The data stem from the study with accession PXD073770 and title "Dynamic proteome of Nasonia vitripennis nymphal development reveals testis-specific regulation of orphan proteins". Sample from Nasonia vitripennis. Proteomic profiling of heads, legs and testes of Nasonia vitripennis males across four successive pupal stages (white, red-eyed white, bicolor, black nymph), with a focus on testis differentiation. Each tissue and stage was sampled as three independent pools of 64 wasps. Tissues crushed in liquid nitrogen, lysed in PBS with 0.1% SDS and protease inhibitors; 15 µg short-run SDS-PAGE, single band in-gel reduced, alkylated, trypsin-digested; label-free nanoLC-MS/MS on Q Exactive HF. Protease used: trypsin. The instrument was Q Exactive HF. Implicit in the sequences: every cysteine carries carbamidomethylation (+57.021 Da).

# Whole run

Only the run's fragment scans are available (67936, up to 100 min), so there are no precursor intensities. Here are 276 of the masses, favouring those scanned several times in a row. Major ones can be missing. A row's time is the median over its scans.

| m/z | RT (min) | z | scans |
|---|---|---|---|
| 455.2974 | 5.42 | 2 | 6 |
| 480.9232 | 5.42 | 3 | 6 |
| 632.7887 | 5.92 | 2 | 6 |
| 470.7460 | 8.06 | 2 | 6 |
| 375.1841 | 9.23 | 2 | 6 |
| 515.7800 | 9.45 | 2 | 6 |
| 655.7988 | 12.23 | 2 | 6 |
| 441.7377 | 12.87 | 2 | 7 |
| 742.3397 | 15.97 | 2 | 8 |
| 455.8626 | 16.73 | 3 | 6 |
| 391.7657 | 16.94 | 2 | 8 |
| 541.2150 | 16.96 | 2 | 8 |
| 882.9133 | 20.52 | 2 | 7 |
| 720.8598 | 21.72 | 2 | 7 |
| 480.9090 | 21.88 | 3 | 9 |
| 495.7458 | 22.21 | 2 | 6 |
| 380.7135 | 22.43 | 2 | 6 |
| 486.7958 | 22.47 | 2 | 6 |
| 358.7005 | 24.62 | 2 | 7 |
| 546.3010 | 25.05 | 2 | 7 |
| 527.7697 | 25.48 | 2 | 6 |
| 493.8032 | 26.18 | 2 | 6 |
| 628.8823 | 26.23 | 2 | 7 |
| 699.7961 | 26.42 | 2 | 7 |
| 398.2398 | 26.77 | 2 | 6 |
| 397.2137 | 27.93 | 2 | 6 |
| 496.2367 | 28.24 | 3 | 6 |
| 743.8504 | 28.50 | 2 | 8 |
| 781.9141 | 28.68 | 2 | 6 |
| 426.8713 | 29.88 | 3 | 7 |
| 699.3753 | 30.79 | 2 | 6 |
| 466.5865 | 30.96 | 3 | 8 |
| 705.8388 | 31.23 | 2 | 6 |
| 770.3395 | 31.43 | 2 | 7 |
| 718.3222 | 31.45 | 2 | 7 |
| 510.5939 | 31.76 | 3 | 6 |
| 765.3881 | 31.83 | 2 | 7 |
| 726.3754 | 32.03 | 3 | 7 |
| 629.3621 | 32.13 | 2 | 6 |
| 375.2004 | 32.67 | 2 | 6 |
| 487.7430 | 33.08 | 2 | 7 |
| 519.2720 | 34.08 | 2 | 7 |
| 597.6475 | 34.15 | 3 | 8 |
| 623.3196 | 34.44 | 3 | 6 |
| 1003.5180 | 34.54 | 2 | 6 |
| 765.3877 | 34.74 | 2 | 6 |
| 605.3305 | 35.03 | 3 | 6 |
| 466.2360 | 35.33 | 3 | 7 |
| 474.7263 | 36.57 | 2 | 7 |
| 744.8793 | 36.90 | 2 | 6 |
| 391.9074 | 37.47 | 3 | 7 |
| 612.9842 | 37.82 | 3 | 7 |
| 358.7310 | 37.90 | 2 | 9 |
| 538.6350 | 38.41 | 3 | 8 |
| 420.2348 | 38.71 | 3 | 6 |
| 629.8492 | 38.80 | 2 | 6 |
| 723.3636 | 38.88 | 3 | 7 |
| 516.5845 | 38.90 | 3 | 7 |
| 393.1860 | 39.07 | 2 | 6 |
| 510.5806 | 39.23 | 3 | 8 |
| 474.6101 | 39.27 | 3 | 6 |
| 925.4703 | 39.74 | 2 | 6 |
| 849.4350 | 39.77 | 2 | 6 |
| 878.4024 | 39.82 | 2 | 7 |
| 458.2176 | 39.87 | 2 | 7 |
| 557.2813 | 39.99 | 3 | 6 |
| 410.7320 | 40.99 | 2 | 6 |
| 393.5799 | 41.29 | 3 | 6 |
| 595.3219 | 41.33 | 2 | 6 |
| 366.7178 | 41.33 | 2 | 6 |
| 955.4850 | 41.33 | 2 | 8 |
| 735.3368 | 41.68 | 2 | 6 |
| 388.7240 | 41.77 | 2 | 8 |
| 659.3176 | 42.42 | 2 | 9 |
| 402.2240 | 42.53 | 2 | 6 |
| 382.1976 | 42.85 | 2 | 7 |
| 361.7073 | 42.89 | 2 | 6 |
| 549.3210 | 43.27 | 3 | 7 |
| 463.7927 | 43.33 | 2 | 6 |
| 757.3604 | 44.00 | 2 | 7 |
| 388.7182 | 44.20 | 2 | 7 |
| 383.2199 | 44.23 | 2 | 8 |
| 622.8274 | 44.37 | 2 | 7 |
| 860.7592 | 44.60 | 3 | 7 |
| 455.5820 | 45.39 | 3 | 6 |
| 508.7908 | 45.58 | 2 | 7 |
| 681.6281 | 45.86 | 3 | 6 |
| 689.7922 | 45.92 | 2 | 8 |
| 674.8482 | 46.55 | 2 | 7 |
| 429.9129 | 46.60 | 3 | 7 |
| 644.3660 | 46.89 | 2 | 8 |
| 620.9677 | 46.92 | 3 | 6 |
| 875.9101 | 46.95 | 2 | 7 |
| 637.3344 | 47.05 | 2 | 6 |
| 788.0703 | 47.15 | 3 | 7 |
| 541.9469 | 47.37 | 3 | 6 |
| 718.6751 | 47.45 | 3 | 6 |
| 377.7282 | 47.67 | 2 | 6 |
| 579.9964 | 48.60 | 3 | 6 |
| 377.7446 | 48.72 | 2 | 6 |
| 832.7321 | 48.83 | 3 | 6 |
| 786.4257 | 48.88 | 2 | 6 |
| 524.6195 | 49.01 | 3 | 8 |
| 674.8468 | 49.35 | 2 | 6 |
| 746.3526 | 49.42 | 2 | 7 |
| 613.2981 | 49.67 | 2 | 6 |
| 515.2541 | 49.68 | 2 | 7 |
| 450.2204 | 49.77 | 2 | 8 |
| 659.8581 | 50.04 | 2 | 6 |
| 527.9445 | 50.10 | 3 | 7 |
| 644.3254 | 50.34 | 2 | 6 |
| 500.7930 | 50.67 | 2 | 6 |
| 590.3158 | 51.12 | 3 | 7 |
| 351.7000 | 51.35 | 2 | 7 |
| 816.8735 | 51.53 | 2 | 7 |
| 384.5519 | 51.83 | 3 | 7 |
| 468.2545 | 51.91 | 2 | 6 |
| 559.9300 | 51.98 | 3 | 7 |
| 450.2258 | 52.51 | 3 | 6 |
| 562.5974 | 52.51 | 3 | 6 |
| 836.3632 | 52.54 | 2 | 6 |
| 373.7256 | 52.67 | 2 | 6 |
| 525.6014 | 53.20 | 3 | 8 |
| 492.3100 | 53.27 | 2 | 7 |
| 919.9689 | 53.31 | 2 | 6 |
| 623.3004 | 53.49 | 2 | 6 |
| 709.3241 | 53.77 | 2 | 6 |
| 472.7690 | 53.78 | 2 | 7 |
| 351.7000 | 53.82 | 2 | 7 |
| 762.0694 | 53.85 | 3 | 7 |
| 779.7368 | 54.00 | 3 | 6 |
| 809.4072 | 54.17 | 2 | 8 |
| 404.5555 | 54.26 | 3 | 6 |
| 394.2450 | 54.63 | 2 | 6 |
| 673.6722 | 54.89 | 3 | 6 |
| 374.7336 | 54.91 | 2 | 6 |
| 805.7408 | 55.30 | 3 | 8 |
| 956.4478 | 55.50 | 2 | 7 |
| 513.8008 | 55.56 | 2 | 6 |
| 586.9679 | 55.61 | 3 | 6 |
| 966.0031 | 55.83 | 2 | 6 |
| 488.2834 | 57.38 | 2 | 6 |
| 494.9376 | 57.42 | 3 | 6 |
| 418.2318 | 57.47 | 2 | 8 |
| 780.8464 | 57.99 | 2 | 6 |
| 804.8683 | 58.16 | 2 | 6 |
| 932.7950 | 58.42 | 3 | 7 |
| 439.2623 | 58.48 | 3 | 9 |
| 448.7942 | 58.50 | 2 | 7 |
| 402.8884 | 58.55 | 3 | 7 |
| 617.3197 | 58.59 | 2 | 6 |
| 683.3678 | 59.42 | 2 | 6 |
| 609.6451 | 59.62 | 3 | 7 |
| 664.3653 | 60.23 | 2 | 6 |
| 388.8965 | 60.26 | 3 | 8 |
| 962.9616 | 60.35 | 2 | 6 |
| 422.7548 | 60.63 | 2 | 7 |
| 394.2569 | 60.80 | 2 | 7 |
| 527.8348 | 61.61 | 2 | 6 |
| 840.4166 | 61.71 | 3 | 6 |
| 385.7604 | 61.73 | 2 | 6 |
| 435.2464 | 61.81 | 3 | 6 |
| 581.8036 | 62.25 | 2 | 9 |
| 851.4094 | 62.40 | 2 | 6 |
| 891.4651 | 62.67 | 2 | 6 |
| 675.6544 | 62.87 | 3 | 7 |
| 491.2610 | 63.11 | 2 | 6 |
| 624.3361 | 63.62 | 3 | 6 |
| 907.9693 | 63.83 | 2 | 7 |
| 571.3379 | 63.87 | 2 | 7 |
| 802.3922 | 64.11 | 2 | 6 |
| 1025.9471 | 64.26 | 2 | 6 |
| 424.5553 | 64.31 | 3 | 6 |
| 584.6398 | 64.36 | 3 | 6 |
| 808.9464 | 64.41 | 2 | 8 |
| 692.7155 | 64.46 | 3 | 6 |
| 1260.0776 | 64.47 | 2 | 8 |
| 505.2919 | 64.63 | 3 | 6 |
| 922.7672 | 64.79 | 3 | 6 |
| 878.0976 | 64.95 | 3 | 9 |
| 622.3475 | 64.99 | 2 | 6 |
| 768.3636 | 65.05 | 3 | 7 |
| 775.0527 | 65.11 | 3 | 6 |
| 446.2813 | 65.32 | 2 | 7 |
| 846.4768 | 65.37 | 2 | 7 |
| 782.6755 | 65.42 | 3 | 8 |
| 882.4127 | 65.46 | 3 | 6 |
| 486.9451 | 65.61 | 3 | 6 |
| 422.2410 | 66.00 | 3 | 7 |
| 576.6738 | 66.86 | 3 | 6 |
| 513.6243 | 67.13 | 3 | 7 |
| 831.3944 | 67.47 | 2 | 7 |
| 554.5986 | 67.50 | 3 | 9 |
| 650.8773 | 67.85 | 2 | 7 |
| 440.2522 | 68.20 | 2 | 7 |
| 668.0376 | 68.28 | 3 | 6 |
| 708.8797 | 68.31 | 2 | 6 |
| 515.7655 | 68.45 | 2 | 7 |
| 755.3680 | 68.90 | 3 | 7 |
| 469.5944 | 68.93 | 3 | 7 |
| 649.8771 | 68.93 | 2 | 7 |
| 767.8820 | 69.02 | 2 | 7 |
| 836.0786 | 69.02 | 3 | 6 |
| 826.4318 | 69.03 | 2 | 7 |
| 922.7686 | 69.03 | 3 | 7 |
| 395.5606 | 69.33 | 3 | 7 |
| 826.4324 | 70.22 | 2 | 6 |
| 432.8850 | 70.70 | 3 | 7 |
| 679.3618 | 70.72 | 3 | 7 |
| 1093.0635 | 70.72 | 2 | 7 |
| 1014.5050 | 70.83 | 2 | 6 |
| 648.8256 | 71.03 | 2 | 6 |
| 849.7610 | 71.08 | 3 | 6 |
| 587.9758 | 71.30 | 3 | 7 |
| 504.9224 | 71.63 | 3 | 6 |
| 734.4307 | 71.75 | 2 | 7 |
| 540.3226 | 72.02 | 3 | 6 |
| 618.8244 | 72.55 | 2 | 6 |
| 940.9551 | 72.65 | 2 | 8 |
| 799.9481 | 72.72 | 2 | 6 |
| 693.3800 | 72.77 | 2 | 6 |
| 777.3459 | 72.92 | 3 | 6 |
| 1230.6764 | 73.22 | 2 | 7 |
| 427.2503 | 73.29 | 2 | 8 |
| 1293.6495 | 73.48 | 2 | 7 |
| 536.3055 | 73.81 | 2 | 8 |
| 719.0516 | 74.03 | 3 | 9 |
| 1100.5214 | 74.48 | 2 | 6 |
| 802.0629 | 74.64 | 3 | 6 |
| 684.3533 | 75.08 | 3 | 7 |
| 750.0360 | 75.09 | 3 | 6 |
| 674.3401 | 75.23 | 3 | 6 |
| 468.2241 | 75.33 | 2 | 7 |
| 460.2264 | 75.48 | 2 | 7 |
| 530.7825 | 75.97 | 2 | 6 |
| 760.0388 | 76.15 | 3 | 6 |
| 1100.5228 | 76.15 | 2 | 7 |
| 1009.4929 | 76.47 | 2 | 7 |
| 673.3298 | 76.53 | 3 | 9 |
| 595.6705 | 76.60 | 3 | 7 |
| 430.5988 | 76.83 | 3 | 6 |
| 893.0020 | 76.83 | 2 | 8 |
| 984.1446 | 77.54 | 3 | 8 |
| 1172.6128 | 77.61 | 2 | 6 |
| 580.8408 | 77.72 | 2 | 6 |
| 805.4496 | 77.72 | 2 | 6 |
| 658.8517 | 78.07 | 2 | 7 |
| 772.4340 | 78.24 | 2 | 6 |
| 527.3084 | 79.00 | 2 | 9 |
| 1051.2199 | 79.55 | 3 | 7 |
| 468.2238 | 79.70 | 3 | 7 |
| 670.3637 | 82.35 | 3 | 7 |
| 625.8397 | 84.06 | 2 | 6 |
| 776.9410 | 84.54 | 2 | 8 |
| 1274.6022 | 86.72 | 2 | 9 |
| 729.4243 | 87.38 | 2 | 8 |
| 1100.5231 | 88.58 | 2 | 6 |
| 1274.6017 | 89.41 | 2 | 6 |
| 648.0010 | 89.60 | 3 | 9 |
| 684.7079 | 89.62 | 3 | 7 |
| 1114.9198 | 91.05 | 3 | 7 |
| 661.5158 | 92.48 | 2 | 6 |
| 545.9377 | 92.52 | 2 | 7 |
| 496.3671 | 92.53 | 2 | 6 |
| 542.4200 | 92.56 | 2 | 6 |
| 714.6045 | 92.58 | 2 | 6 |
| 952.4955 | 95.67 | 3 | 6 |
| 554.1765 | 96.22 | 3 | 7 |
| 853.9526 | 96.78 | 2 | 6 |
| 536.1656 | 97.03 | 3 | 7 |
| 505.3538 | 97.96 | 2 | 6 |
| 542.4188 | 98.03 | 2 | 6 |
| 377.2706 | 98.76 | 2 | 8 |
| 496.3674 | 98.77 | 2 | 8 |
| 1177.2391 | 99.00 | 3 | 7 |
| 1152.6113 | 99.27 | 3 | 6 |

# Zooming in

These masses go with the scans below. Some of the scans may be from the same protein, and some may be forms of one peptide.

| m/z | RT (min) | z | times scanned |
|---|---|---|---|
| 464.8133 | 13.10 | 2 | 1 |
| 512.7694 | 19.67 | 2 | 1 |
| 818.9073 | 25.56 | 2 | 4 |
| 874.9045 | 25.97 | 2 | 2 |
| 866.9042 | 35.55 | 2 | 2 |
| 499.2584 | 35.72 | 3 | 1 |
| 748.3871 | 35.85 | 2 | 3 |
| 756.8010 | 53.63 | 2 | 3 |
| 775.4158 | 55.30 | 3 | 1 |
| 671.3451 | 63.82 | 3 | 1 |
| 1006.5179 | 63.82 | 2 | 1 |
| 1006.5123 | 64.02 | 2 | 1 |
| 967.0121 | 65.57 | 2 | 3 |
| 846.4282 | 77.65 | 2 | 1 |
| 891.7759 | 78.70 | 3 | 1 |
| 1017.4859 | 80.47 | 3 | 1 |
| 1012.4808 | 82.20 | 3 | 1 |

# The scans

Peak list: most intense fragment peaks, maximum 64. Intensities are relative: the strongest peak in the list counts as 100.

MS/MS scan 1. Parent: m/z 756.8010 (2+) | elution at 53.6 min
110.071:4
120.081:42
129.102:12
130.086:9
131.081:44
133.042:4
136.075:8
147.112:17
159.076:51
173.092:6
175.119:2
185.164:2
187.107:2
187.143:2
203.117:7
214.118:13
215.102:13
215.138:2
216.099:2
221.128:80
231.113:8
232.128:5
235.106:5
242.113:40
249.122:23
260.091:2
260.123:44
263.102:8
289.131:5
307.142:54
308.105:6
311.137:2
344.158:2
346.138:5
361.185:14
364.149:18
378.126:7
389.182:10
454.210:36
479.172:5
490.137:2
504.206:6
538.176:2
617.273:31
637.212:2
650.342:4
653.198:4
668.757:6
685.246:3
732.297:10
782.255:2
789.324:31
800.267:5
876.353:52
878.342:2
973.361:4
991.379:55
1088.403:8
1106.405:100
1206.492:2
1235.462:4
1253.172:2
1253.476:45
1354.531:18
Peak labels: 147.112 = y1, 307.142 = y2, 454.210 = y3, 617.273 = y4, 732.297 = y5, 789.324 = y6, 876.353 = y7, 991.379 = y8, 1106.405 = y9, 1253.476 = y10, 1354.531 = y11, 159.076 = b2, 260.123 = b3, 129.102 = y1-H2O, 130.086 = y1-NH3, 289.131 = y2-H2O, 973.361 = y8-H2O, 1088.403 = y9-H2O, 1235.462 = y10-H2O, 668.757 = y11-H2O^2+, 242.113 = b3-H2O, 389.182 = b4-H2O, 504.206 = b5-H2O, 131.081 = a2, 232.128 = a3, 173.092 = int(AT), 221.128 = int(TF-CO), 231.113 = int(TF-H2O), 235.106 = int(FD-CO), 249.122 = int(TF), 263.102 = int(FD), 308.105 = int(FC), 311.137 = int(YF), 346.138 = int(TFD-H2O), 364.149 = int(TFD), 378.126 = int(FDD), 479.172 = int(TFDD), 120.081 = immonium F, 133.042 = immonium C(cam), 136.075 = immonium Y
Best candidate: SATFDDSGDYFCK
P(correct): 99%
Lower-ranked matches: none
Source protein: non-specific serine/threonine protein kinase (A0A7M7T6N7)

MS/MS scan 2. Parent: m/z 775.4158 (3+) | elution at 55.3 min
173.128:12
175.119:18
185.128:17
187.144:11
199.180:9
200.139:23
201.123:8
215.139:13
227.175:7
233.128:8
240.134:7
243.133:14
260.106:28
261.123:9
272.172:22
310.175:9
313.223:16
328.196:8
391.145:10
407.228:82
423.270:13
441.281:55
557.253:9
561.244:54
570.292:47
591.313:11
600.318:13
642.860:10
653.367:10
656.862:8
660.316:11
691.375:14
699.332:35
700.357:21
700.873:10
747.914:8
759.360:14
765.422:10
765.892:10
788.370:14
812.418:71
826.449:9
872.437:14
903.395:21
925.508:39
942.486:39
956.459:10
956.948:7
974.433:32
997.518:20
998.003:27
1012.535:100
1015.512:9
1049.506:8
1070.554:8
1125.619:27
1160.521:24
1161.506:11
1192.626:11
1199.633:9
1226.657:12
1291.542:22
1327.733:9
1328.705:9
Peak labels: 310.175 = y2, 407.228 = y3, 570.292 = y4, 699.332 = y5, 812.418 = y6, 925.508 = y7, 1012.535 = y8, 1125.619 = y9, 1226.657 = y10, 942.486 = y16^2+, 1070.554 = y18^2+, 185.128 = b2, 313.223 = b3, 441.281 = b4, 653.367 = b6, 1199.633 = b11, 600.318 = b11^2+, 656.862 = b12^2+, 998.003 = y17-NH3^2+, 423.270 = b4-H2O, 591.313 = b11-H2O^2+, 691.375 = b13-H2O^2+, 747.914 = b14-H2O^2+, 173.128 = int(LS-CO), 187.144 = int(TL-CO), 199.180 = int(II-CO), 200.139 = int(AK), 201.123 = int(LS), 215.139 = int(TL), 227.175 = int(II), 233.128 = int(YP-CO), 243.133 = int(IE), 261.123 = int(YP), 328.196 = int(AKQ), 557.253 = int(PDKTD)
Best candidate: IAKQPDKTDTTLSIIEYPYK
P(correct): 99%
Lower-ranked matches: none
Source protein: non-specific serine/threonine protein kinase (A0A7M7T6N7)
Further peaks fit a co-eluting peptide: VCMWADQVPECR, 2+, precursor 775.83. Ions: 175.119 = y1, 260.106 = b2, 391.145 = b3, 561.244 = y4, 660.316 = y5, 788.370 = y6, 903.395 = y7, 974.433 = y8, 1160.521 = y9

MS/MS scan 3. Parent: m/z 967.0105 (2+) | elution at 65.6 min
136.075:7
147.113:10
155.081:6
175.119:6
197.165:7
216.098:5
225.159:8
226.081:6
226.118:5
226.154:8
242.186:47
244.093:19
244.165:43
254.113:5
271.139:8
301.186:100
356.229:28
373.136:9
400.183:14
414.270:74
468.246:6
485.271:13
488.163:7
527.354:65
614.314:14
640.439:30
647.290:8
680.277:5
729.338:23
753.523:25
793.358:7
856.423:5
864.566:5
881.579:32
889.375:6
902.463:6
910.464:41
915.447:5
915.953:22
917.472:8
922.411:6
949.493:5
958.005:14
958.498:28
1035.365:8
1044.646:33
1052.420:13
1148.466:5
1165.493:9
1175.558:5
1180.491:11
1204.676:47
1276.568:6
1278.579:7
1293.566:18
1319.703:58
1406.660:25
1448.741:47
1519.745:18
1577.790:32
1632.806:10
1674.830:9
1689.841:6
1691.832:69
Peak labels: 147.113 = y1, 244.165 = y2, 301.186 = y3, 414.270 = y4, 527.354 = y5, 640.439 = y6, 753.523 = y7, 881.579 = y8, 1044.646 = y9, 1204.676 = y10, 1319.703 = y11, 1448.741 = y12, 1577.790 = y13, 1691.832 = y14, 910.464 = y15^2+, 242.186 = b2, 356.229 = b3, 485.271 = b4, 614.314 = b5, 729.338 = b6, 889.375 = b7, 1180.491 = b9, 1293.566 = b10, 647.290 = b10^2+, 1406.660 = b11, 1519.745 = b12, 1689.841 = b14, 226.154 = y2-H2O, 225.159 = b2-NH3, 468.246 = b4-NH3, 958.005 = parent-H2O^2+, 958.498 = parent-NH3^2+, 155.081 = int(GP), 216.098 = int(NE-CO), 226.081 = int(NE-H2O), 244.093 = int(NE), 373.136 = int(NEE), 488.163 = int(NEED), 136.075 = immonium Y
Best candidate: LKNEEDCYQLIILGPK
P(correct): 99%
Lower-ranked matches: none
Source protein: non-specific serine/threonine protein kinase (A0A7M7T6N7)

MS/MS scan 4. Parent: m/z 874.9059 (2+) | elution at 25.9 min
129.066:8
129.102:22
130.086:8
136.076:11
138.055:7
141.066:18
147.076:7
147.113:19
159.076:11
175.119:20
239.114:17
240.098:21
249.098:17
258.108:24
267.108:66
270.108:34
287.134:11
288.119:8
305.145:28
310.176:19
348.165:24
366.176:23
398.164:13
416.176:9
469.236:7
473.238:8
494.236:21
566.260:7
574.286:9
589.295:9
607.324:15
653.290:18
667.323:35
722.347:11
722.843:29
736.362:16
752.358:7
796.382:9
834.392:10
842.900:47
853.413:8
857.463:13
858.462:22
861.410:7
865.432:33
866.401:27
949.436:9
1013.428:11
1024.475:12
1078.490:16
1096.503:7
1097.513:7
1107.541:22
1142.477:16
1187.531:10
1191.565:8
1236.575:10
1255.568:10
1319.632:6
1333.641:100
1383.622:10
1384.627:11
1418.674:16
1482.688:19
Peak labels: 147.113 = y1, 566.260 = y5, 653.290 = y6, 752.358 = y7, 853.413 = y8, 1013.428 = y9, 1142.477 = y10, 1255.568 = y11, 1383.622 = y12, 1482.688 = y13, 267.108 = b2, 366.176 = b3, 494.236 = b4, 607.324 = b5, 736.362 = b6, 1096.503 = b9, 1384.627 = b12, 129.102 = y1-H2O, 130.086 = y1-NH3, 589.295 = y6-CH4SO, 949.436 = y9-CH4SO, 1191.565 = y11-CH4SO, 1319.632 = y12-CH4SO, 249.098 = b2-H2O, 348.165 = b3-H2O, 1078.490 = b9-H2O, 239.114 = a2, 842.900 = parent-CH4SO^2+, 1097.513 = b9 isotope
Best candidate: HEVQLECTVSSNM(ox)AK
P(correct): 90%
Lower-ranked matches: none
Source protein: non-specific serine/threonine protein kinase (A0A7M7T6N7)
Further peaks fit a co-eluting peptide: GTEQPEGGKYQTYYK, 2+, precursor 874.91. Ions: 159.076 = b2, 288.119 = b3, 310.176 = y2, 416.176 = b4, 473.238 = y3, 574.286 = y4, 1107.541 = y9, 1333.641 = y11

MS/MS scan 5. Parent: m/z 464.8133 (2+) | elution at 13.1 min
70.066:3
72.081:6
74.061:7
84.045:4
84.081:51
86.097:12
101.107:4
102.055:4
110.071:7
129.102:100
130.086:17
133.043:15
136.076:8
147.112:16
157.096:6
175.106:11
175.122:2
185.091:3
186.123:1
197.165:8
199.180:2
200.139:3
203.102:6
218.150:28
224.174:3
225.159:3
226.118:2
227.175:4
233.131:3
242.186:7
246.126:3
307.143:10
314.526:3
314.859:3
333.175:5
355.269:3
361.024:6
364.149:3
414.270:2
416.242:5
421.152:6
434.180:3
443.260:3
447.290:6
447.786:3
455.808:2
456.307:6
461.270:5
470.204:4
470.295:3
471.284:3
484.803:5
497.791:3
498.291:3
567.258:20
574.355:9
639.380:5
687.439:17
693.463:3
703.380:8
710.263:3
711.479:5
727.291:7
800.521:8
Peak labels: 147.112 = y1, 218.150 = y2, 333.175 = y3, 461.270 = y4, 574.355 = y5, 687.439 = y6, 800.521 = y7, 242.186 = b2, 355.269 = b3, 711.479 = b6, 129.102 = y1-H2O, 130.086 = y1-NH3, 200.139 = y2-H2O, 443.260 = y4-H2O, 224.174 = b2-H2O, 225.159 = b2-NH3, 693.463 = b6-H2O, 101.107 = a1, 455.808 = parent-H2O^2+, 470.295 = int(IIKD), 84.081 = immonium K-NH3, 86.097 = immonium L/I
Best candidate: KLIIKDAK
P(correct): 99%
Lower-ranked matches: none
Source protein: non-specific serine/threonine protein kinase (A0A7M7T6N7)

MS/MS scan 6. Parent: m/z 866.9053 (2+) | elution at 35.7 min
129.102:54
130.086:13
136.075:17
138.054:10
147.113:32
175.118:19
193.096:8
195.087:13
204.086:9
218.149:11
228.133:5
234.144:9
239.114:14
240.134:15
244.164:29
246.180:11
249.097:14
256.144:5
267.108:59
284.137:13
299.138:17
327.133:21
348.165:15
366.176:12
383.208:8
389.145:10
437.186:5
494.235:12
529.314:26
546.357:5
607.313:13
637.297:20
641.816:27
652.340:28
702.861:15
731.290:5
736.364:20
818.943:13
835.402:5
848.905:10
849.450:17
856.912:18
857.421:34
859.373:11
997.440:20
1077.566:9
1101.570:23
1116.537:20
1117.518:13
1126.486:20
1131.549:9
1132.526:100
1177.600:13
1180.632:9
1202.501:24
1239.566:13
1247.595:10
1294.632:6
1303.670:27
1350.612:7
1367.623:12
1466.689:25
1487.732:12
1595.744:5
Relative to scan 4, this peptide measures about 16.00 Da lighter. Shared peaks include that scan's b2, b3, b4, b5, b6 and y1. Shifted by that mass: scan 4's y6 to 637.297, y10 to 1126.486, y11 to 1239.566, y12 to 1367.623, y13 to 1466.689.
Peak labels: 147.113 = y1, 218.149 = y2, 637.297 = y6, 1126.486 = y10, 1239.566 = y11, 1367.623 = y12, 1466.689 = y13, 1595.744 = y14, 267.108 = b2, 366.176 = b3, 494.235 = b4, 607.313 = b5, 736.364 = b6, 997.440 = b8, 129.102 = y1-H2O, 130.086 = y1-NH3, 1350.612 = y12-NH3, 249.097 = b2-H2O, 348.165 = b3-H2O, 239.114 = a2
Best candidate: HEVQLECTVSSNMAK
P(correct): 99%
Lower-ranked matches: none
Source protein: non-specific serine/threonine protein kinase (A0A7M7T6N7)

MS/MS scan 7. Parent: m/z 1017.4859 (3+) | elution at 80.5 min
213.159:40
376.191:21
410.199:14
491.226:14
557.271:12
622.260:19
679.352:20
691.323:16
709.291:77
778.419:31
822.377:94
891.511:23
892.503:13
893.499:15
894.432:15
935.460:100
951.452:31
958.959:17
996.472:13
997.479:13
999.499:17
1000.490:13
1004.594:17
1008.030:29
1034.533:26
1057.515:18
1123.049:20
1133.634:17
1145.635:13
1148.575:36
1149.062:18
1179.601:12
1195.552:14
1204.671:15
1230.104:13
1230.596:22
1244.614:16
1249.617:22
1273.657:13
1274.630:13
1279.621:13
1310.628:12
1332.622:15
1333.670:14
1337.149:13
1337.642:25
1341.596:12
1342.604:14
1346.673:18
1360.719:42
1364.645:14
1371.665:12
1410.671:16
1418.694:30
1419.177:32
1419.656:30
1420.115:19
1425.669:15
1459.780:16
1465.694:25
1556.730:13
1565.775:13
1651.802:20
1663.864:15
Peak labels: 679.352 = y5, 778.419 = y6, 891.511 = y7, 1004.594 = y8, 1133.634 = y9, 1204.671 = y10, 1148.575 = y20^2+, 1230.104 = y21^2+, 1230.596 = y21^2+ isotope
Best candidate: VTDAGM(ox)YSCVSNADKTEAELIVNYLNR picked at isotope +1
P(correct): 60%
Lower-ranked matches: VTDAGM(ox)YSCVSN(deam)ADKTEAELIVNYLNR 25%
Source protein: non-specific serine/threonine protein kinase (A0A7M7T6N7)

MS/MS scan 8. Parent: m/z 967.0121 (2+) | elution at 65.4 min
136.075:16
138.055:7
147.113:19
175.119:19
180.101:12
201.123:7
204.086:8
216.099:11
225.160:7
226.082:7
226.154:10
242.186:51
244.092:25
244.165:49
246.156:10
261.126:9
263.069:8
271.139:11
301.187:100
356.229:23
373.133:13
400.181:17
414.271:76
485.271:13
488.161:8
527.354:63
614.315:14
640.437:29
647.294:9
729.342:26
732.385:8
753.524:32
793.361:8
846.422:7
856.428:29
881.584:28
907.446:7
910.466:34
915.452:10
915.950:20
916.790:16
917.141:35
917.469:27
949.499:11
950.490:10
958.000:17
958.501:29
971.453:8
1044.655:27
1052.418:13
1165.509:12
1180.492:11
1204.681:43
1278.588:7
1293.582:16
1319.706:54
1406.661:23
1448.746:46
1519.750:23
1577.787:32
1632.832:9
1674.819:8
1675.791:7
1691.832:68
Same precursor as scan 3 and at about the same time. Shared peaks include that scan's y8, y9, y10, y11, y12, y13, y14 and y15^2+.
Peak labels: 147.113 = y1, 244.165 = y2, 301.187 = y3, 414.271 = y4, 527.354 = y5, 640.437 = y6, 753.524 = y7, 881.584 = y8, 1044.655 = y9, 1204.681 = y10, 1319.706 = y11, 1448.746 = y12, 1577.787 = y13, 1691.832 = y14, 846.422 = y14^2+, 910.466 = y15^2+, 242.186 = b2, 356.229 = b3, 485.271 = b4, 614.315 = b5, 729.342 = b6, 1180.492 = b9, 1293.582 = b10, 647.294 = b10^2+, 1406.661 = b11, 1519.750 = b12, 1632.832 = b13, 226.154 = y2-H2O, 1674.819 = y14-NH3, 225.160 = b2-NH3, 958.000 = parent-H2O^2+, 958.501 = parent-NH3^2+, 216.099 = int(NE-CO), 226.082 = int(NE-H2O), 244.092 = int(NE), 373.133 = int(NEE), 488.161 = int(NEED), 136.075 = immonium Y
Best candidate: LKNEEDCYQLIILGPK
P(correct): 99%
Lower-ranked matches: none
Source protein: non-specific serine/threonine protein kinase (A0A7M7T6N7)

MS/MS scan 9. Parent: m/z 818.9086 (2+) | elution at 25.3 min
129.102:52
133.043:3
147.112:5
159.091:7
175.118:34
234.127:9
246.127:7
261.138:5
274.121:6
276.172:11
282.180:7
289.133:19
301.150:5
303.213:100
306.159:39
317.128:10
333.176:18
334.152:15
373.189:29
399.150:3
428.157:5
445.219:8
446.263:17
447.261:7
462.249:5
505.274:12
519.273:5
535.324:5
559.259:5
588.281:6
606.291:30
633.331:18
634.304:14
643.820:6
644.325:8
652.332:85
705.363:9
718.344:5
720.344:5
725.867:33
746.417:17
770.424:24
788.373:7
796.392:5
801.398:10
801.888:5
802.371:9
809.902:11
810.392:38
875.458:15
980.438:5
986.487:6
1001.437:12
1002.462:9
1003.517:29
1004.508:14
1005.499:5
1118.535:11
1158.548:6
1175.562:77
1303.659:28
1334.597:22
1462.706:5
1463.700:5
Peak labels: 175.118 = y1, 303.213 = y2, 505.274 = y4, 633.331 = y5, 746.417 = y6, 875.458 = y7, 1003.517 = y8, 1118.535 = y9, 1175.562 = y10, 588.281 = y10^2+, 1303.659 = y11, 652.332 = y11^2+, 725.867 = y12^2+, 334.152 = b2, 462.249 = b3, 519.273 = b4, 634.304 = b5, 1334.597 = b11, 1462.706 = b12, 1158.548 = y10-NH3, 643.820 = y11-NH3^2+, 445.219 = b3-NH3, 306.159 = a2, 809.902 = parent-H2O^2+, 810.392 = parent-NH3^2+, 276.172 = int(FK), 301.150 = int(KGD), 159.091 = immonium W, 644.325 = y11-NH3^2+ isotope, 1463.700 = b12 isotope
Best candidate: WFKGDQEIQSDKR
P(correct): 99%
Lower-ranked matches: none
Source protein: non-specific serine/threonine protein kinase (A0A7M7T6N7)

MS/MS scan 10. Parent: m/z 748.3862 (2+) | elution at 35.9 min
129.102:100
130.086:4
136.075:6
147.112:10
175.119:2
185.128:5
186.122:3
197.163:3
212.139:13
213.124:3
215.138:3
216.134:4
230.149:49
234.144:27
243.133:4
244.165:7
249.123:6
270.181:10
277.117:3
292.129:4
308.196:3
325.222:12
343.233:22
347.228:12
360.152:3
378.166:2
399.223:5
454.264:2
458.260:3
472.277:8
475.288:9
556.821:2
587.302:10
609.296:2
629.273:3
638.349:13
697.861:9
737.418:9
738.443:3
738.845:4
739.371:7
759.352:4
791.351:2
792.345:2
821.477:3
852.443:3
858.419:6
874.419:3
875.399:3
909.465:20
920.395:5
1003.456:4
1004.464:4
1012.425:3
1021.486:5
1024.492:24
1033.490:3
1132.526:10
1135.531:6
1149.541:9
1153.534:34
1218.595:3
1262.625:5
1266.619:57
Peak labels: 147.112 = y1, 234.144 = y2, 347.228 = y3, 475.288 = y4, 638.349 = y5, 737.418 = y6, 852.443 = y7, 909.465 = y8, 1024.492 = y9, 1153.534 = y10, 1266.619 = y11, 697.861 = y12^2+, 230.149 = b2, 343.233 = b3, 472.277 = b4, 587.302 = b5, 759.352 = b7, 858.419 = b8, 1021.486 = b9, 1149.541 = b10, 1262.625 = b11, 129.102 = y1-H2O, 130.086 = y1-NH3, 216.134 = y2-H2O, 458.260 = y4-NH3, 1135.531 = y10-H2O, 212.139 = b2-H2O, 213.124 = b2-NH3, 325.222 = b3-H2O, 454.264 = b4-H2O, 1004.464 = b9-NH3, 215.138 = int(LE-CO), 243.133 = int(LE), 292.129 = int(YQ), 378.166 = int(DVY), 136.075 = immonium Y
Best candidate: TKLEDGDVYQISK
P(correct): 99%
Lower-ranked matches: none
Source protein: non-specific serine/threonine protein kinase (A0A7M7T6N7)

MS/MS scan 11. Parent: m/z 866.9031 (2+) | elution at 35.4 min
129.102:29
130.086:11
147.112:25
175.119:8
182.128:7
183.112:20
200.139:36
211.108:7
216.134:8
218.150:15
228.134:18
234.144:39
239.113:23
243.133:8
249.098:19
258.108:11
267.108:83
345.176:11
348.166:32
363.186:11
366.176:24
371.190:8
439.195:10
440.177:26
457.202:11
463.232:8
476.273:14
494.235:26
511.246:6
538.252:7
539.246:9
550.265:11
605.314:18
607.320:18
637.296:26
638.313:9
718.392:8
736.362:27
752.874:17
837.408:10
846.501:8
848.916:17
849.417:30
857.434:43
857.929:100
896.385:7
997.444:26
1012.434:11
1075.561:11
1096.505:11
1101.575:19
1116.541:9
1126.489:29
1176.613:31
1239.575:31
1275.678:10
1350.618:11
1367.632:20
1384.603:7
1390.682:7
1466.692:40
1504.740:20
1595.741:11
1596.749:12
The same precursor as scan 6 and at about the same time. Recurring here: scan 6's y1, y2, y6, y10, y11, y12, y13 and y14.
Peak labels: 147.112 = y1, 218.150 = y2, 463.232 = y4, 550.265 = y5, 637.296 = y6, 837.408 = y8, 1126.489 = y10, 1239.575 = y11, 1367.632 = y12, 1466.692 = y13, 1595.741 = y14, 267.108 = b2, 366.176 = b3, 494.235 = b4, 607.320 = b5, 736.362 = b6, 896.385 = b7, 997.444 = b8, 1096.505 = b9, 1384.603 = b12, 129.102 = y1-H2O, 130.086 = y1-NH3, 200.139 = y2-H2O, 249.098 = b2-H2O, 348.166 = b3-H2O, 239.113 = a2, 243.133 = int(LE), 371.190 = int(QLE), 1596.749 = y14 isotope
Best candidate: HEVQLECTVSSNMAK
P(correct): 99%
Lower-ranked matches: none
Source protein: non-specific serine/threonine protein kinase (A0A7M7T6N7)
Further peaks fit a co-eluting peptide: QVNDVTNDKIELESK, 2+, precursor 866.44. Ions: 228.134 = b2, 234.144 = y2, 363.186 = y3, 457.202 = b4, 476.273 = y4, 605.314 = y5, 718.392 = y6, 1075.561 = y9, 1176.613 = y10, 1275.678 = y11, 1504.740 = y13

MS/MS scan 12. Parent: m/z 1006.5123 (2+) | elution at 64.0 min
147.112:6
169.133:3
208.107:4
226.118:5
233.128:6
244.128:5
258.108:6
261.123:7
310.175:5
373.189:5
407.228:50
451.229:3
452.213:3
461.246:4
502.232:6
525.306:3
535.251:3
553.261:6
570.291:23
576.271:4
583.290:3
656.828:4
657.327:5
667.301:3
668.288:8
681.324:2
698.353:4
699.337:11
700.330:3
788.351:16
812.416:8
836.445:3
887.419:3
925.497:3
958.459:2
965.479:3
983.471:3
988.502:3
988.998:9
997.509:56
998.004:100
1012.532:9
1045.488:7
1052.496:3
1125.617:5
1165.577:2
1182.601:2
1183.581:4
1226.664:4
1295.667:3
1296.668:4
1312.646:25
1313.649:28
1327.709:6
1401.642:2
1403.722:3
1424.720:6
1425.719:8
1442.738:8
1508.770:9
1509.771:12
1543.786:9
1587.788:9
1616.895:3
Relative to scan 2, this peptide measures about 312.22 Da lighter. Shared peaks include that scan's y2, y3, y5, y6, y7, y8, y9 and y10.
Peak labels: 147.112 = y1, 310.175 = y2, 407.228 = y3, 699.337 = y5, 812.416 = y6, 925.497 = y7, 1012.532 = y8, 1125.617 = y9, 1226.664 = y10, 1327.709 = y11, 1543.786 = y13, 836.445 = y14^2+, 226.118 = b2, 570.291 = b5, 1442.738 = b13, 681.324 = y5-H2O, 208.107 = b2-H2O, 451.229 = b4-H2O, 452.213 = b4-NH3, 553.261 = b5-NH3, 667.301 = b6-H2O, 668.288 = b6-NH3, 983.471 = b9-NH3, 1182.601 = b11-H2O, 1183.581 = b11-NH3, 1296.668 = b12-NH3, 1424.720 = b13-H2O, 1425.719 = b13-NH3, 1587.788 = b14-H2O, 997.509 = parent-H2O^2+, 998.004 = parent-NH3^2+, 233.128 = int(YP-CO), 244.128 = int(DK), 261.123 = int(YP)
Best candidate: QPDKTDTTLSIIEYPYK
P(correct): 99%
Lower-ranked matches: none
Source protein: non-specific serine/threonine protein kinase (A0A7M7T6N7)

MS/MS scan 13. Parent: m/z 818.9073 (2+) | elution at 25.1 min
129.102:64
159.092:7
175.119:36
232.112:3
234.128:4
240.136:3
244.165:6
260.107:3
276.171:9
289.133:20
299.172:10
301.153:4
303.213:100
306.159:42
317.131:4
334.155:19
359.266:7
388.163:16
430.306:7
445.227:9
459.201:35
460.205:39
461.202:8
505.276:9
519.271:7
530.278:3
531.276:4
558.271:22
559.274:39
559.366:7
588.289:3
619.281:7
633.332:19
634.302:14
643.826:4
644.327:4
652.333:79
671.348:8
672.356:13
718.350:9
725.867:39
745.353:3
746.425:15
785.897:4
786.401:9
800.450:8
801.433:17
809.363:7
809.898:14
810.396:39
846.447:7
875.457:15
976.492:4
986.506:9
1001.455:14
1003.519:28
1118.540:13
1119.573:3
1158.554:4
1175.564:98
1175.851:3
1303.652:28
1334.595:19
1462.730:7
The same precursor as scan 9 and at about the same time. Shared peaks include that scan's y7, y8, y9, y10, y10^2+, y11, y11^2+ and y12^2+.
Peak labels: 175.119 = y1, 303.213 = y2, 505.276 = y4, 633.332 = y5, 875.457 = y7, 1003.519 = y8, 1118.540 = y9, 1175.564 = y10, 588.289 = y10^2+, 1303.652 = y11, 652.333 = y11^2+, 725.867 = y12^2+, 334.155 = b2, 519.271 = b4, 634.302 = b5, 1334.595 = b11, 643.826 = y11-NH3^2+, 445.227 = b3-NH3, 306.159 = a2, 809.898 = parent-H2O^2+, 810.396 = parent-NH3^2+, 276.171 = int(FK), 301.153 = int(KGD), 159.092 = immonium W, 644.327 = y11-NH3^2+ isotope
Best candidate: WFKGDQEIQSDKR
P(correct): 99%
Lower-ranked matches: none
Source protein: non-specific serine/threonine protein kinase (A0A7M7T6N7)

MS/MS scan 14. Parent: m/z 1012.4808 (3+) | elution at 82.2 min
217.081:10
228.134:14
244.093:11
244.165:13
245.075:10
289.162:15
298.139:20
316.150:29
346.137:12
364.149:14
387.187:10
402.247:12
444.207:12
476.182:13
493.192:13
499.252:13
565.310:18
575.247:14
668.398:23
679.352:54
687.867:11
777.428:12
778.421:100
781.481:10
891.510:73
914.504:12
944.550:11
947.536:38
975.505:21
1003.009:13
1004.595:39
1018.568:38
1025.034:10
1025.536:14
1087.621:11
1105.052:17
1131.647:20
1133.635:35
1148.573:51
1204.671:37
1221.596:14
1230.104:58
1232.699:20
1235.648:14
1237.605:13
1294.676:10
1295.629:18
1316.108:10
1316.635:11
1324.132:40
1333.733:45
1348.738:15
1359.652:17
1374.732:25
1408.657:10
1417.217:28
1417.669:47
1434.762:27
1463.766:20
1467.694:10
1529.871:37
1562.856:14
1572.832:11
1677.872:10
Peak labels: 289.162 = y2, 402.247 = y3, 565.310 = y4, 679.352 = y5, 778.421 = y6, 891.510 = y7, 1004.595 = y8, 1133.635 = y9, 1204.671 = y10, 1333.733 = y11, 1434.762 = y12, 1562.856 = y13, 1677.872 = y14, 975.505 = y17^2+, 1025.034 = y18^2+, 1105.052 = y19^2+, 1148.573 = y20^2+, 1230.104 = y21^2+, 1295.629 = y22^2+, 1324.132 = y23^2+, 1359.652 = y24^2+, 1467.694 = y26^2+, 316.150 = b3, 387.187 = b4, 444.207 = b5, 575.247 = b6, 1221.596 = y21-NH3^2+, 1408.657 = y25-NH3^2+, 298.139 = b3-H2O, 217.081 = int(TD), 228.134 = int(LN), 244.093 = int(DAG), 1025.536 = y18^2+ isotope
Best candidate: VTDAGMYSCVSNADKTEAELIVNYLNR picked at isotope +2
P(correct): 99%
Lower-ranked matches: none
Source protein: non-specific serine/threonine protein kinase (A0A7M7T6N7)

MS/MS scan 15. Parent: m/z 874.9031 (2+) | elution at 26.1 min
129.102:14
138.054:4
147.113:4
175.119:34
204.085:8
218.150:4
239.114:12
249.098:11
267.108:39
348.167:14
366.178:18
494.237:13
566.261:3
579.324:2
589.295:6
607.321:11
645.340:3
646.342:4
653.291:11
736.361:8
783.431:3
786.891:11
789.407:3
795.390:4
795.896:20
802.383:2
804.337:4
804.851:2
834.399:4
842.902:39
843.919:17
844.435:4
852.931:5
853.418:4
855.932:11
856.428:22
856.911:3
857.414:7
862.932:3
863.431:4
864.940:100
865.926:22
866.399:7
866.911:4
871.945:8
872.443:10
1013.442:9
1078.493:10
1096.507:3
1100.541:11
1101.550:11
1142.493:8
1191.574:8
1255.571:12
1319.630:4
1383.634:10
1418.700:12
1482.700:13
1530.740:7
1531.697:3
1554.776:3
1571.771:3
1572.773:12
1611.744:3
Same precursor as scan 4 and at about the same time. Shared peaks include that scan's y5, y6, y8, y9, y10, y11, y12 and y13.
Peak labels: 147.113 = y1, 218.150 = y2, 566.261 = y5, 653.291 = y6, 853.418 = y8, 1013.442 = y9, 1142.493 = y10, 1255.571 = y11, 1383.634 = y12, 1482.700 = y13, 1611.744 = y14, 267.108 = b2, 366.178 = b3, 494.237 = b4, 607.321 = b5, 736.361 = b6, 1096.507 = b9, 129.102 = y1-H2O, 589.295 = y6-CH4SO, 789.407 = y8-CH4SO, 1191.574 = y11-CH4SO, 1319.630 = y12-CH4SO, 1418.700 = y13-CH4SO, 249.098 = b2-H2O, 348.167 = b3-H2O, 1078.493 = b9-H2O, 239.114 = a2, 579.324 = a5, 842.902 = parent-CH4SO^2+, 866.399 = parent-NH3^2+
Best candidate: HEVQLECTVSSNM(ox)AK
P(correct): 99%
Lower-ranked matches: none
Source protein: non-specific serine/threonine protein kinase (A0A7M7T6N7)

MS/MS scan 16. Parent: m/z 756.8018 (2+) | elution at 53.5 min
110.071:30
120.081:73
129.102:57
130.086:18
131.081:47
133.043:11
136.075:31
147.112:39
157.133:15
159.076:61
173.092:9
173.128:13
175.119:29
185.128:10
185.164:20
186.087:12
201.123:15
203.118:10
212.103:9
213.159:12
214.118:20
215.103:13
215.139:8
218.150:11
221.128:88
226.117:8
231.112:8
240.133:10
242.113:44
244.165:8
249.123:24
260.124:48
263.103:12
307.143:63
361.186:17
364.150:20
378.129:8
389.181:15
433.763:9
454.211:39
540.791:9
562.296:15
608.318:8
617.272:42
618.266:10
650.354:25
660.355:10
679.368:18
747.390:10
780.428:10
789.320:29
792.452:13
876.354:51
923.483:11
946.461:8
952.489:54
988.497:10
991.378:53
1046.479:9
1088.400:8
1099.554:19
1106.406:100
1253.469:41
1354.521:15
The same precursor as scan 1 and at about the same time. Shared peaks include scan 1's y3, y4, y6, y7, y8, y9, y10 and y11.
Peak labels: 147.112 = y1, 307.143 = y2, 454.211 = y3, 617.272 = y4, 789.320 = y6, 876.354 = y7, 991.378 = y8, 1106.406 = y9, 1253.469 = y10, 1354.521 = y11, 159.076 = b2, 260.124 = b3, 129.102 = y1-H2O, 130.086 = y1-NH3, 1088.400 = y9-H2O, 242.113 = b3-H2O, 389.181 = b4-H2O, 131.081 = a2, 173.092 = int(AT), 221.128 = int(TF-CO), 231.112 = int(TF-H2O), 249.123 = int(TF), 263.103 = int(FD), 364.150 = int(TFD), 378.129 = int(FDD), 120.081 = immonium F, 133.043 = immonium C(cam), 136.075 = immonium Y
Best candidate: SATFDDSGDYFCK
P(correct): 99%
Lower-ranked matches: none
Source protein: non-specific serine/threonine protein kinase (A0A7M7T6N7)

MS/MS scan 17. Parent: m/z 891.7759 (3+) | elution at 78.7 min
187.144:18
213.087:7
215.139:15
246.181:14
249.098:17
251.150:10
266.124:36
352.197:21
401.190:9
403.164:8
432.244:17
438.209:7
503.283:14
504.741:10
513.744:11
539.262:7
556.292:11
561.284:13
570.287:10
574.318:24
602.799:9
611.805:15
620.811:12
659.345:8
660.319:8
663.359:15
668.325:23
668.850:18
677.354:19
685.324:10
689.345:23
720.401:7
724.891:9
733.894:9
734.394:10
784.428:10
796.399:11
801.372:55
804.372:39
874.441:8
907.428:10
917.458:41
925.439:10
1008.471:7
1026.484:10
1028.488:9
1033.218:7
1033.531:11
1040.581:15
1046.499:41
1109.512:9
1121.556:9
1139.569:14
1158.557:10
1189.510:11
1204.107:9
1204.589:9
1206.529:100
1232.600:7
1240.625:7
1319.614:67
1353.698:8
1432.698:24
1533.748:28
Peak labels: 246.181 = y2, 432.244 = y4, 503.283 = y5, 574.318 = y6, 689.345 = y7, 804.372 = y8, 917.458 = y9, 1046.499 = y10, 1206.529 = y11, 1319.614 = y12, 1432.698 = y13, 1533.748 = y14, 874.441 = y16^2+, 1204.107 = y22^2+, 266.124 = b2, 438.209 = b4, 539.262 = b5, 796.399 = b7, 925.439 = b8, 1026.484 = b9, 513.744 = b9^2+, 1139.569 = b10, 570.287 = b10^2+, 1240.625 = b11, 620.811 = b11^2+, 1353.698 = b12, 677.354 = b12^2+, 733.894 = b13^2+, 1028.488 = y10-H2O, 1189.510 = y11-NH3, 249.098 = b2-NH3, 907.428 = b8-H2O, 1008.471 = b9-H2O, 504.741 = b9-H2O^2+, 1121.556 = b10-H2O, 561.284 = b10-H2O^2+, 611.805 = b11-H2O^2+, 724.891 = b13-H2O^2+, 187.144 = int(TI-CO), 215.139 = int(TI), 403.164 = int(LCE), 734.394 = b13^2+ isotope
Best candidate: HQTATEKETITLLCELDDAAGEVK picked at isotope +1
P(correct): 99%
Lower-ranked matches: none
Source protein: non-specific serine/threonine protein kinase (A0A7M7T6N7)

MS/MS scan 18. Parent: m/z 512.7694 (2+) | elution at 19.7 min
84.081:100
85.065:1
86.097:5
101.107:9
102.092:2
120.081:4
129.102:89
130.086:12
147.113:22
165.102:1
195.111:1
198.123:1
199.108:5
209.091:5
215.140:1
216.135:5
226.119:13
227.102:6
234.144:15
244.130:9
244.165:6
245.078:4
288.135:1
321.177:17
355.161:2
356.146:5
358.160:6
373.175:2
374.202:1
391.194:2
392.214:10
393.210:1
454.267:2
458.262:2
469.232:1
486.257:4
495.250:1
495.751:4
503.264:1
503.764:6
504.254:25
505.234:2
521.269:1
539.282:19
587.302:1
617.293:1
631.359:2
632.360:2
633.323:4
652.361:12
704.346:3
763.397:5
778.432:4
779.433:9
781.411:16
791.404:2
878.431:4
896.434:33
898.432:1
Peak labels: 147.113 = y1, 234.144 = y2, 321.177 = y3, 392.214 = y4, 539.282 = y5, 652.361 = y6, 781.411 = y7, 896.434 = y8, 244.130 = b2, 373.175 = b3, 486.257 = b4, 633.323 = b5, 878.431 = b8, 129.102 = y1-H2O, 130.086 = y1-NH3, 374.202 = y4-H2O, 521.269 = y5-H2O, 763.397 = y7-H2O, 226.119 = b2-H2O, 227.102 = b2-NH3, 355.161 = b3-H2O, 356.146 = b3-NH3, 469.232 = b4-NH3, 101.107 = a1, 216.135 = a2, 458.262 = a4, 503.764 = parent-H2O^2+, 504.254 = parent-NH3^2+, 245.078 = int(DE), 358.160 = int(DEI), 84.081 = immonium K-NH3, 86.097 = immonium L/I, 120.081 = immonium F
Best candidate: KDEIFASSK
P(correct): 99%
Lower-ranked matches: none
Source protein: non-specific serine/threonine protein kinase (A0A7M7T6N7)

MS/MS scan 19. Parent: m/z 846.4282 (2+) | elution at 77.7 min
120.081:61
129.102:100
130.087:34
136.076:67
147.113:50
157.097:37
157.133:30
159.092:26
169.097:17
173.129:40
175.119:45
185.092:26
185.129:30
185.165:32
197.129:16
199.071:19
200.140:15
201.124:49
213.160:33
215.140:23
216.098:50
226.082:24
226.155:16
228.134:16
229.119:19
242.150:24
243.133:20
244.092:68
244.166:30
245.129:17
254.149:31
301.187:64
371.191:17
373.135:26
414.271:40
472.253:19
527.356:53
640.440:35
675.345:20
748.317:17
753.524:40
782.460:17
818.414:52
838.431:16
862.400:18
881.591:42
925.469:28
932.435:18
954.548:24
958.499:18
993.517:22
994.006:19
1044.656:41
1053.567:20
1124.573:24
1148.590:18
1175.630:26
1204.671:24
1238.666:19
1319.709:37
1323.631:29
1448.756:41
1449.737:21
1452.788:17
Against scan 3, this peptide measures about 241.16 Da lighter. Shared peaks include scan 3's y5, y6, y7, y8, y9, y10, y11 and y12.
Peak labels: 147.113 = y1, 244.166 = y2, 301.187 = y3, 414.271 = y4, 527.356 = y5, 640.440 = y6, 753.524 = y7, 881.591 = y8, 1044.656 = y9, 1204.671 = y10, 1319.709 = y11, 1448.756 = y12, 244.092 = b2, 373.135 = b3, 129.102 = y1-H2O, 130.087 = y1-NH3, 226.155 = y2-H2O, 226.082 = b2-H2O, 216.098 = a2, 136.076 = immonium Y
Best candidate: NEEDCYQLIILGPK
P(correct): 90%
Lower-ranked matches: none
Source protein: non-specific serine/threonine protein kinase (A0A7M7T6N7)

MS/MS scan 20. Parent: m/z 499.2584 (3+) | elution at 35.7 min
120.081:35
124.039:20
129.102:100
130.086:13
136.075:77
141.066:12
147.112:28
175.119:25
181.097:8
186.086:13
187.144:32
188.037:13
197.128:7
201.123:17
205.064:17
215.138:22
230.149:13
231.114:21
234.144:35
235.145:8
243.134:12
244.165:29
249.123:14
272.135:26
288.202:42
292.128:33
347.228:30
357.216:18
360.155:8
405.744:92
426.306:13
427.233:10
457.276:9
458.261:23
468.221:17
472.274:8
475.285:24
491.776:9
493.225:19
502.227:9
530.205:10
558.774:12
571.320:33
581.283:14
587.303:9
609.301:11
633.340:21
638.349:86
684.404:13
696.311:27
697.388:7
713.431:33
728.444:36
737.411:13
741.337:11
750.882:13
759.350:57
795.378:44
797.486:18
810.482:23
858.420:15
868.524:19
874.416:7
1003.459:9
The same neutral mass as scan 10, at another charge and at about the same time. Recurring here: that scan's b7, b8, y1, y2, y3, y4, y5 and y6.
Peak labels: 147.112 = y1, 234.144 = y2, 347.228 = y3, 475.285 = y4, 638.349 = y5, 737.411 = y6, 230.149 = b2, 472.274 = b4, 587.303 = b5, 759.350 = b7, 858.420 = b8, 129.102 = y1-H2O, 130.086 = y1-NH3, 457.276 = y4-H2O, 458.261 = y4-NH3, 741.337 = b7-H2O, 136.075 = immonium Y
Best candidate: TKLEDGDVYQISK
P(correct): 99%
Lower-ranked matches: none
Source protein: non-specific serine/threonine protein kinase (A0A7M7T6N7)
Further peaks fit a co-eluting peptide: KAILPADLR, 2+, precursor 498.81. Ions: 175.119 = y1, 288.202 = y2, 426.306 = b4, 571.320 = y5, 684.404 = y6, 797.486 = y7, 868.524 = y8

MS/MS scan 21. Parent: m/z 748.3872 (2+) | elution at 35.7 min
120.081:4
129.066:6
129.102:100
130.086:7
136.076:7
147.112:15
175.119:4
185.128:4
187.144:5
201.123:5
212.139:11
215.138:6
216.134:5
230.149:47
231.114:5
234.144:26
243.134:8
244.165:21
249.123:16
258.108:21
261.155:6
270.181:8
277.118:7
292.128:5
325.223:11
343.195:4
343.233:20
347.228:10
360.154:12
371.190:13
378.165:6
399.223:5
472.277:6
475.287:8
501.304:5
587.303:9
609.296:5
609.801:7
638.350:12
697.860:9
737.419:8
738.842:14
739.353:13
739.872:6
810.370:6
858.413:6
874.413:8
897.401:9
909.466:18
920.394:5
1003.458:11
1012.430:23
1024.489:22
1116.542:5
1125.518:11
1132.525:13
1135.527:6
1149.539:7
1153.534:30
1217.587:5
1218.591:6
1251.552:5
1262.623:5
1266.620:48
Same precursor as scan 10 and at about the same time. Recurring here: that scan's y4, y5, y6, y8, y9, y10, y11 and y12^2+.
Peak labels: 147.112 = y1, 234.144 = y2, 347.228 = y3, 475.287 = y4, 638.350 = y5, 737.419 = y6, 909.466 = y8, 1024.489 = y9, 1153.534 = y10, 1266.620 = y11, 697.860 = y12^2+, 230.149 = b2, 343.233 = b3, 472.277 = b4, 587.303 = b5, 858.413 = b8, 1149.539 = b10, 1262.623 = b11, 129.102 = y1-H2O, 130.086 = y1-NH3, 216.134 = y2-H2O, 1135.527 = y10-H2O, 212.139 = b2-H2O, 325.223 = b3-H2O, 739.872 = parent-NH3^2+, 201.123 = int(IS), 215.138 = int(LE-CO), 243.134 = int(LE), 292.128 = int(YQ), 136.076 = immonium Y
Best candidate: TKLEDGDVYQISK
P(correct): 99%
Lower-ranked matches: none
Source protein: non-specific serine/threonine protein kinase (A0A7M7T6N7)
Further peaks fit a co-eluting peptide: EFTLEEEDKEPK, 2+, precursor 747.36. Ions: 244.165 = y2, 277.118 = b2, 378.165 = b3, 501.304 = y4, 874.413 = y7, 1003.458 = y8, 1116.542 = y9, 1217.587 = y10

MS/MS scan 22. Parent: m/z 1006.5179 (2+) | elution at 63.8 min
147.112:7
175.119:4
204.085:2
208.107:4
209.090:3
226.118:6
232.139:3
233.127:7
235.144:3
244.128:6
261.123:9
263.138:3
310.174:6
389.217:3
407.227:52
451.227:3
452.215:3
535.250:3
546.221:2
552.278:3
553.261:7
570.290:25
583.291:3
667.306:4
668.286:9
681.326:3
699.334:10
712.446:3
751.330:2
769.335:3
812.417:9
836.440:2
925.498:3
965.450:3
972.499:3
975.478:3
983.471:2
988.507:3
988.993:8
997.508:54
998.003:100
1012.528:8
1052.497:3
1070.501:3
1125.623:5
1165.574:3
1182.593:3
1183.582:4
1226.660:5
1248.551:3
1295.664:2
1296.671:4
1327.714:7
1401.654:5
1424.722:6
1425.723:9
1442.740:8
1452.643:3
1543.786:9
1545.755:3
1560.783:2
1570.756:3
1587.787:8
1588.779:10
The same precursor as scan 12 and at about the same time. The peaks in common include that scan's y6, y7, y8, y9, y10, y11, y13 and y14^2+.
Peak labels: 147.112 = y1, 310.174 = y2, 407.227 = y3, 699.334 = y5, 812.417 = y6, 925.498 = y7, 1012.528 = y8, 1125.623 = y9, 1226.660 = y10, 1327.714 = y11, 1543.786 = y13, 836.440 = y14^2+, 226.118 = b2, 570.290 = b5, 1442.740 = b13, 389.217 = y3-H2O, 681.326 = y5-H2O, 208.107 = b2-H2O, 209.090 = b2-NH3, 451.227 = b4-H2O, 452.215 = b4-NH3, 552.278 = b5-H2O, 553.261 = b5-NH3, 667.306 = b6-H2O, 668.286 = b6-NH3, 769.335 = b7-NH3, 983.471 = b9-NH3, 1070.501 = b10-NH3, 1182.593 = b11-H2O, 1183.582 = b11-NH3, 1295.664 = b12-H2O, 1296.671 = b12-NH3, 1424.722 = b13-H2O, 1425.723 = b13-NH3, 1587.787 = b14-H2O, 1588.779 = b14-NH3, 997.508 = parent-H2O^2+, 998.003 = parent-NH3^2+, 233.127 = int(YP-CO), 244.128 = int(DK), 261.123 = int(YP)
Best candidate: QPDKTDTTLSIIEYPYK
P(correct): 99%
Lower-ranked matches: none
Source protein: non-specific serine/threonine protein kinase (A0A7M7T6N7)

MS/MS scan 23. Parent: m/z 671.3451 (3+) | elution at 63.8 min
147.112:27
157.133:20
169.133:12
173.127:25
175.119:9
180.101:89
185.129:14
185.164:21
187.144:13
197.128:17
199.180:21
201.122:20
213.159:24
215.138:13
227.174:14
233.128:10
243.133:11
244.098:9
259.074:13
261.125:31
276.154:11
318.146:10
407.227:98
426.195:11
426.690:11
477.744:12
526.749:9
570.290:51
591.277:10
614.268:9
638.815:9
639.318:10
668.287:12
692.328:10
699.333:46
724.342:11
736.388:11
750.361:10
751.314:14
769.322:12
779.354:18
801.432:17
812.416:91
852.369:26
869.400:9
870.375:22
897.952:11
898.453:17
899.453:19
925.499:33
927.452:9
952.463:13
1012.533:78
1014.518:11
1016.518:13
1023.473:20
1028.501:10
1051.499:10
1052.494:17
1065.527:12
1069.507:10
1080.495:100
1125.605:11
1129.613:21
Same neutral mass as scan 12, at another charge and at about the same time. Shared peaks include scan 12's b5, y1, y3, y5, y6, y7, y8 and y9.
Peak labels: 147.112 = y1, 407.227 = y3, 699.333 = y5, 812.416 = y6, 925.499 = y7, 1012.533 = y8, 1125.605 = y9, 570.290 = b5, 668.287 = b6-NH3, 869.400 = b8-H2O, 870.375 = b8-NH3, 1069.507 = b10-H2O
Best candidate: QPDKTDTTLSIIEYPYK
P(correct): 99%
Lower-ranked matches: none
Source protein: non-specific serine/threonine protein kinase (A0A7M7T6N7)
Further peaks fit a co-eluting peptide: LM(ox)GPFSTWEEK, 2+, precursor 670.81. Ions: 261.125 = b2, 276.154 = y2, 318.146 = b3, 591.277 = y4, 692.328 = y5, 779.354 = y6, 1023.473 = y8, 1080.495 = y9

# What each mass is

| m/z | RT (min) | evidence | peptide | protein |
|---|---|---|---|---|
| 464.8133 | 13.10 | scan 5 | KLIIKDAK | non-specific serine/threonine protein kinase (A0A7M7T6N7) |
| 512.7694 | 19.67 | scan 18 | KDEIFASSK | non-specific serine/threonine protein kinase (A0A7M7T6N7) |
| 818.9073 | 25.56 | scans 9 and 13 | WFKGDQEIQSDKR | non-specific serine/threonine protein kinase (A0A7M7T6N7) |
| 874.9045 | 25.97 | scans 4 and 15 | HEVQLECTVSSNM(ox)AK | non-specific serine/threonine protein kinase (A0A7M7T6N7) |
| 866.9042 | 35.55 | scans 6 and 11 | HEVQLECTVSSNMAK | non-specific serine/threonine protein kinase (A0A7M7T6N7) |
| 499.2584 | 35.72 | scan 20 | TKLEDGDVYQISK | non-specific serine/threonine protein kinase (A0A7M7T6N7) |
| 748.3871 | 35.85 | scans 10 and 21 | TKLEDGDVYQISK | non-specific serine/threonine protein kinase (A0A7M7T6N7) |
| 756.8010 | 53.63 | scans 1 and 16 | SATFDDSGDYFCK | non-specific serine/threonine protein kinase (A0A7M7T6N7) |
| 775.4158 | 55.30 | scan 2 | IAKQPDKTDTTLSIIEYPYK | non-specific serine/threonine protein kinase (A0A7M7T6N7) |
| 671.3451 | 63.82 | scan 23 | QPDKTDTTLSIIEYPYK | non-specific serine/threonine protein kinase (A0A7M7T6N7) |
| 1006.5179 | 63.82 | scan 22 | QPDKTDTTLSIIEYPYK | non-specific serine/threonine protein kinase (A0A7M7T6N7) |
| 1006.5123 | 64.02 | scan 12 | QPDKTDTTLSIIEYPYK | non-specific serine/threonine protein kinase (A0A7M7T6N7) |
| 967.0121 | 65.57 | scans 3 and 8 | LKNEEDCYQLIILGPK | non-specific serine/threonine protein kinase (A0A7M7T6N7) |
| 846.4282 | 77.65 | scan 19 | NEEDCYQLIILGPK | non-specific serine/threonine protein kinase (A0A7M7T6N7) |
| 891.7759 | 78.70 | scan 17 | HQTATEKETITLLCELDDAAGEVK picked at isotope +1 | non-specific serine/threonine protein kinase (A0A7M7T6N7) |
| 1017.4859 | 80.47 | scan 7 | VTDAGM(ox)YSCVSNADKTEAELIVNYLNR picked at isotope +1 (uncertain) | non-specific serine/threonine protein kinase (A0A7M7T6N7) |
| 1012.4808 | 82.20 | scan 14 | VTDAGMYSCVSNADKTEAELIVNYLNR picked at isotope +2 | non-specific serine/threonine protein kinase (A0A7M7T6N7) |

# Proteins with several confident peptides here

- Scans 1, 2, 3, 4, 5, 6, 7, 8, 9, 10, 11, 12, 13, 14, 15, 16, 17, 18, 19, 20, 21, 22 and 23: 12 peptides of non-specific serine/threonine protein kinase (A0A7M7T6N7). These scans cover residues 2136-2144, 2147-2162, 2207-2221, 2229-2241, 2253-2285, 2292-2328 and 2339-2373 of its 9453 residues.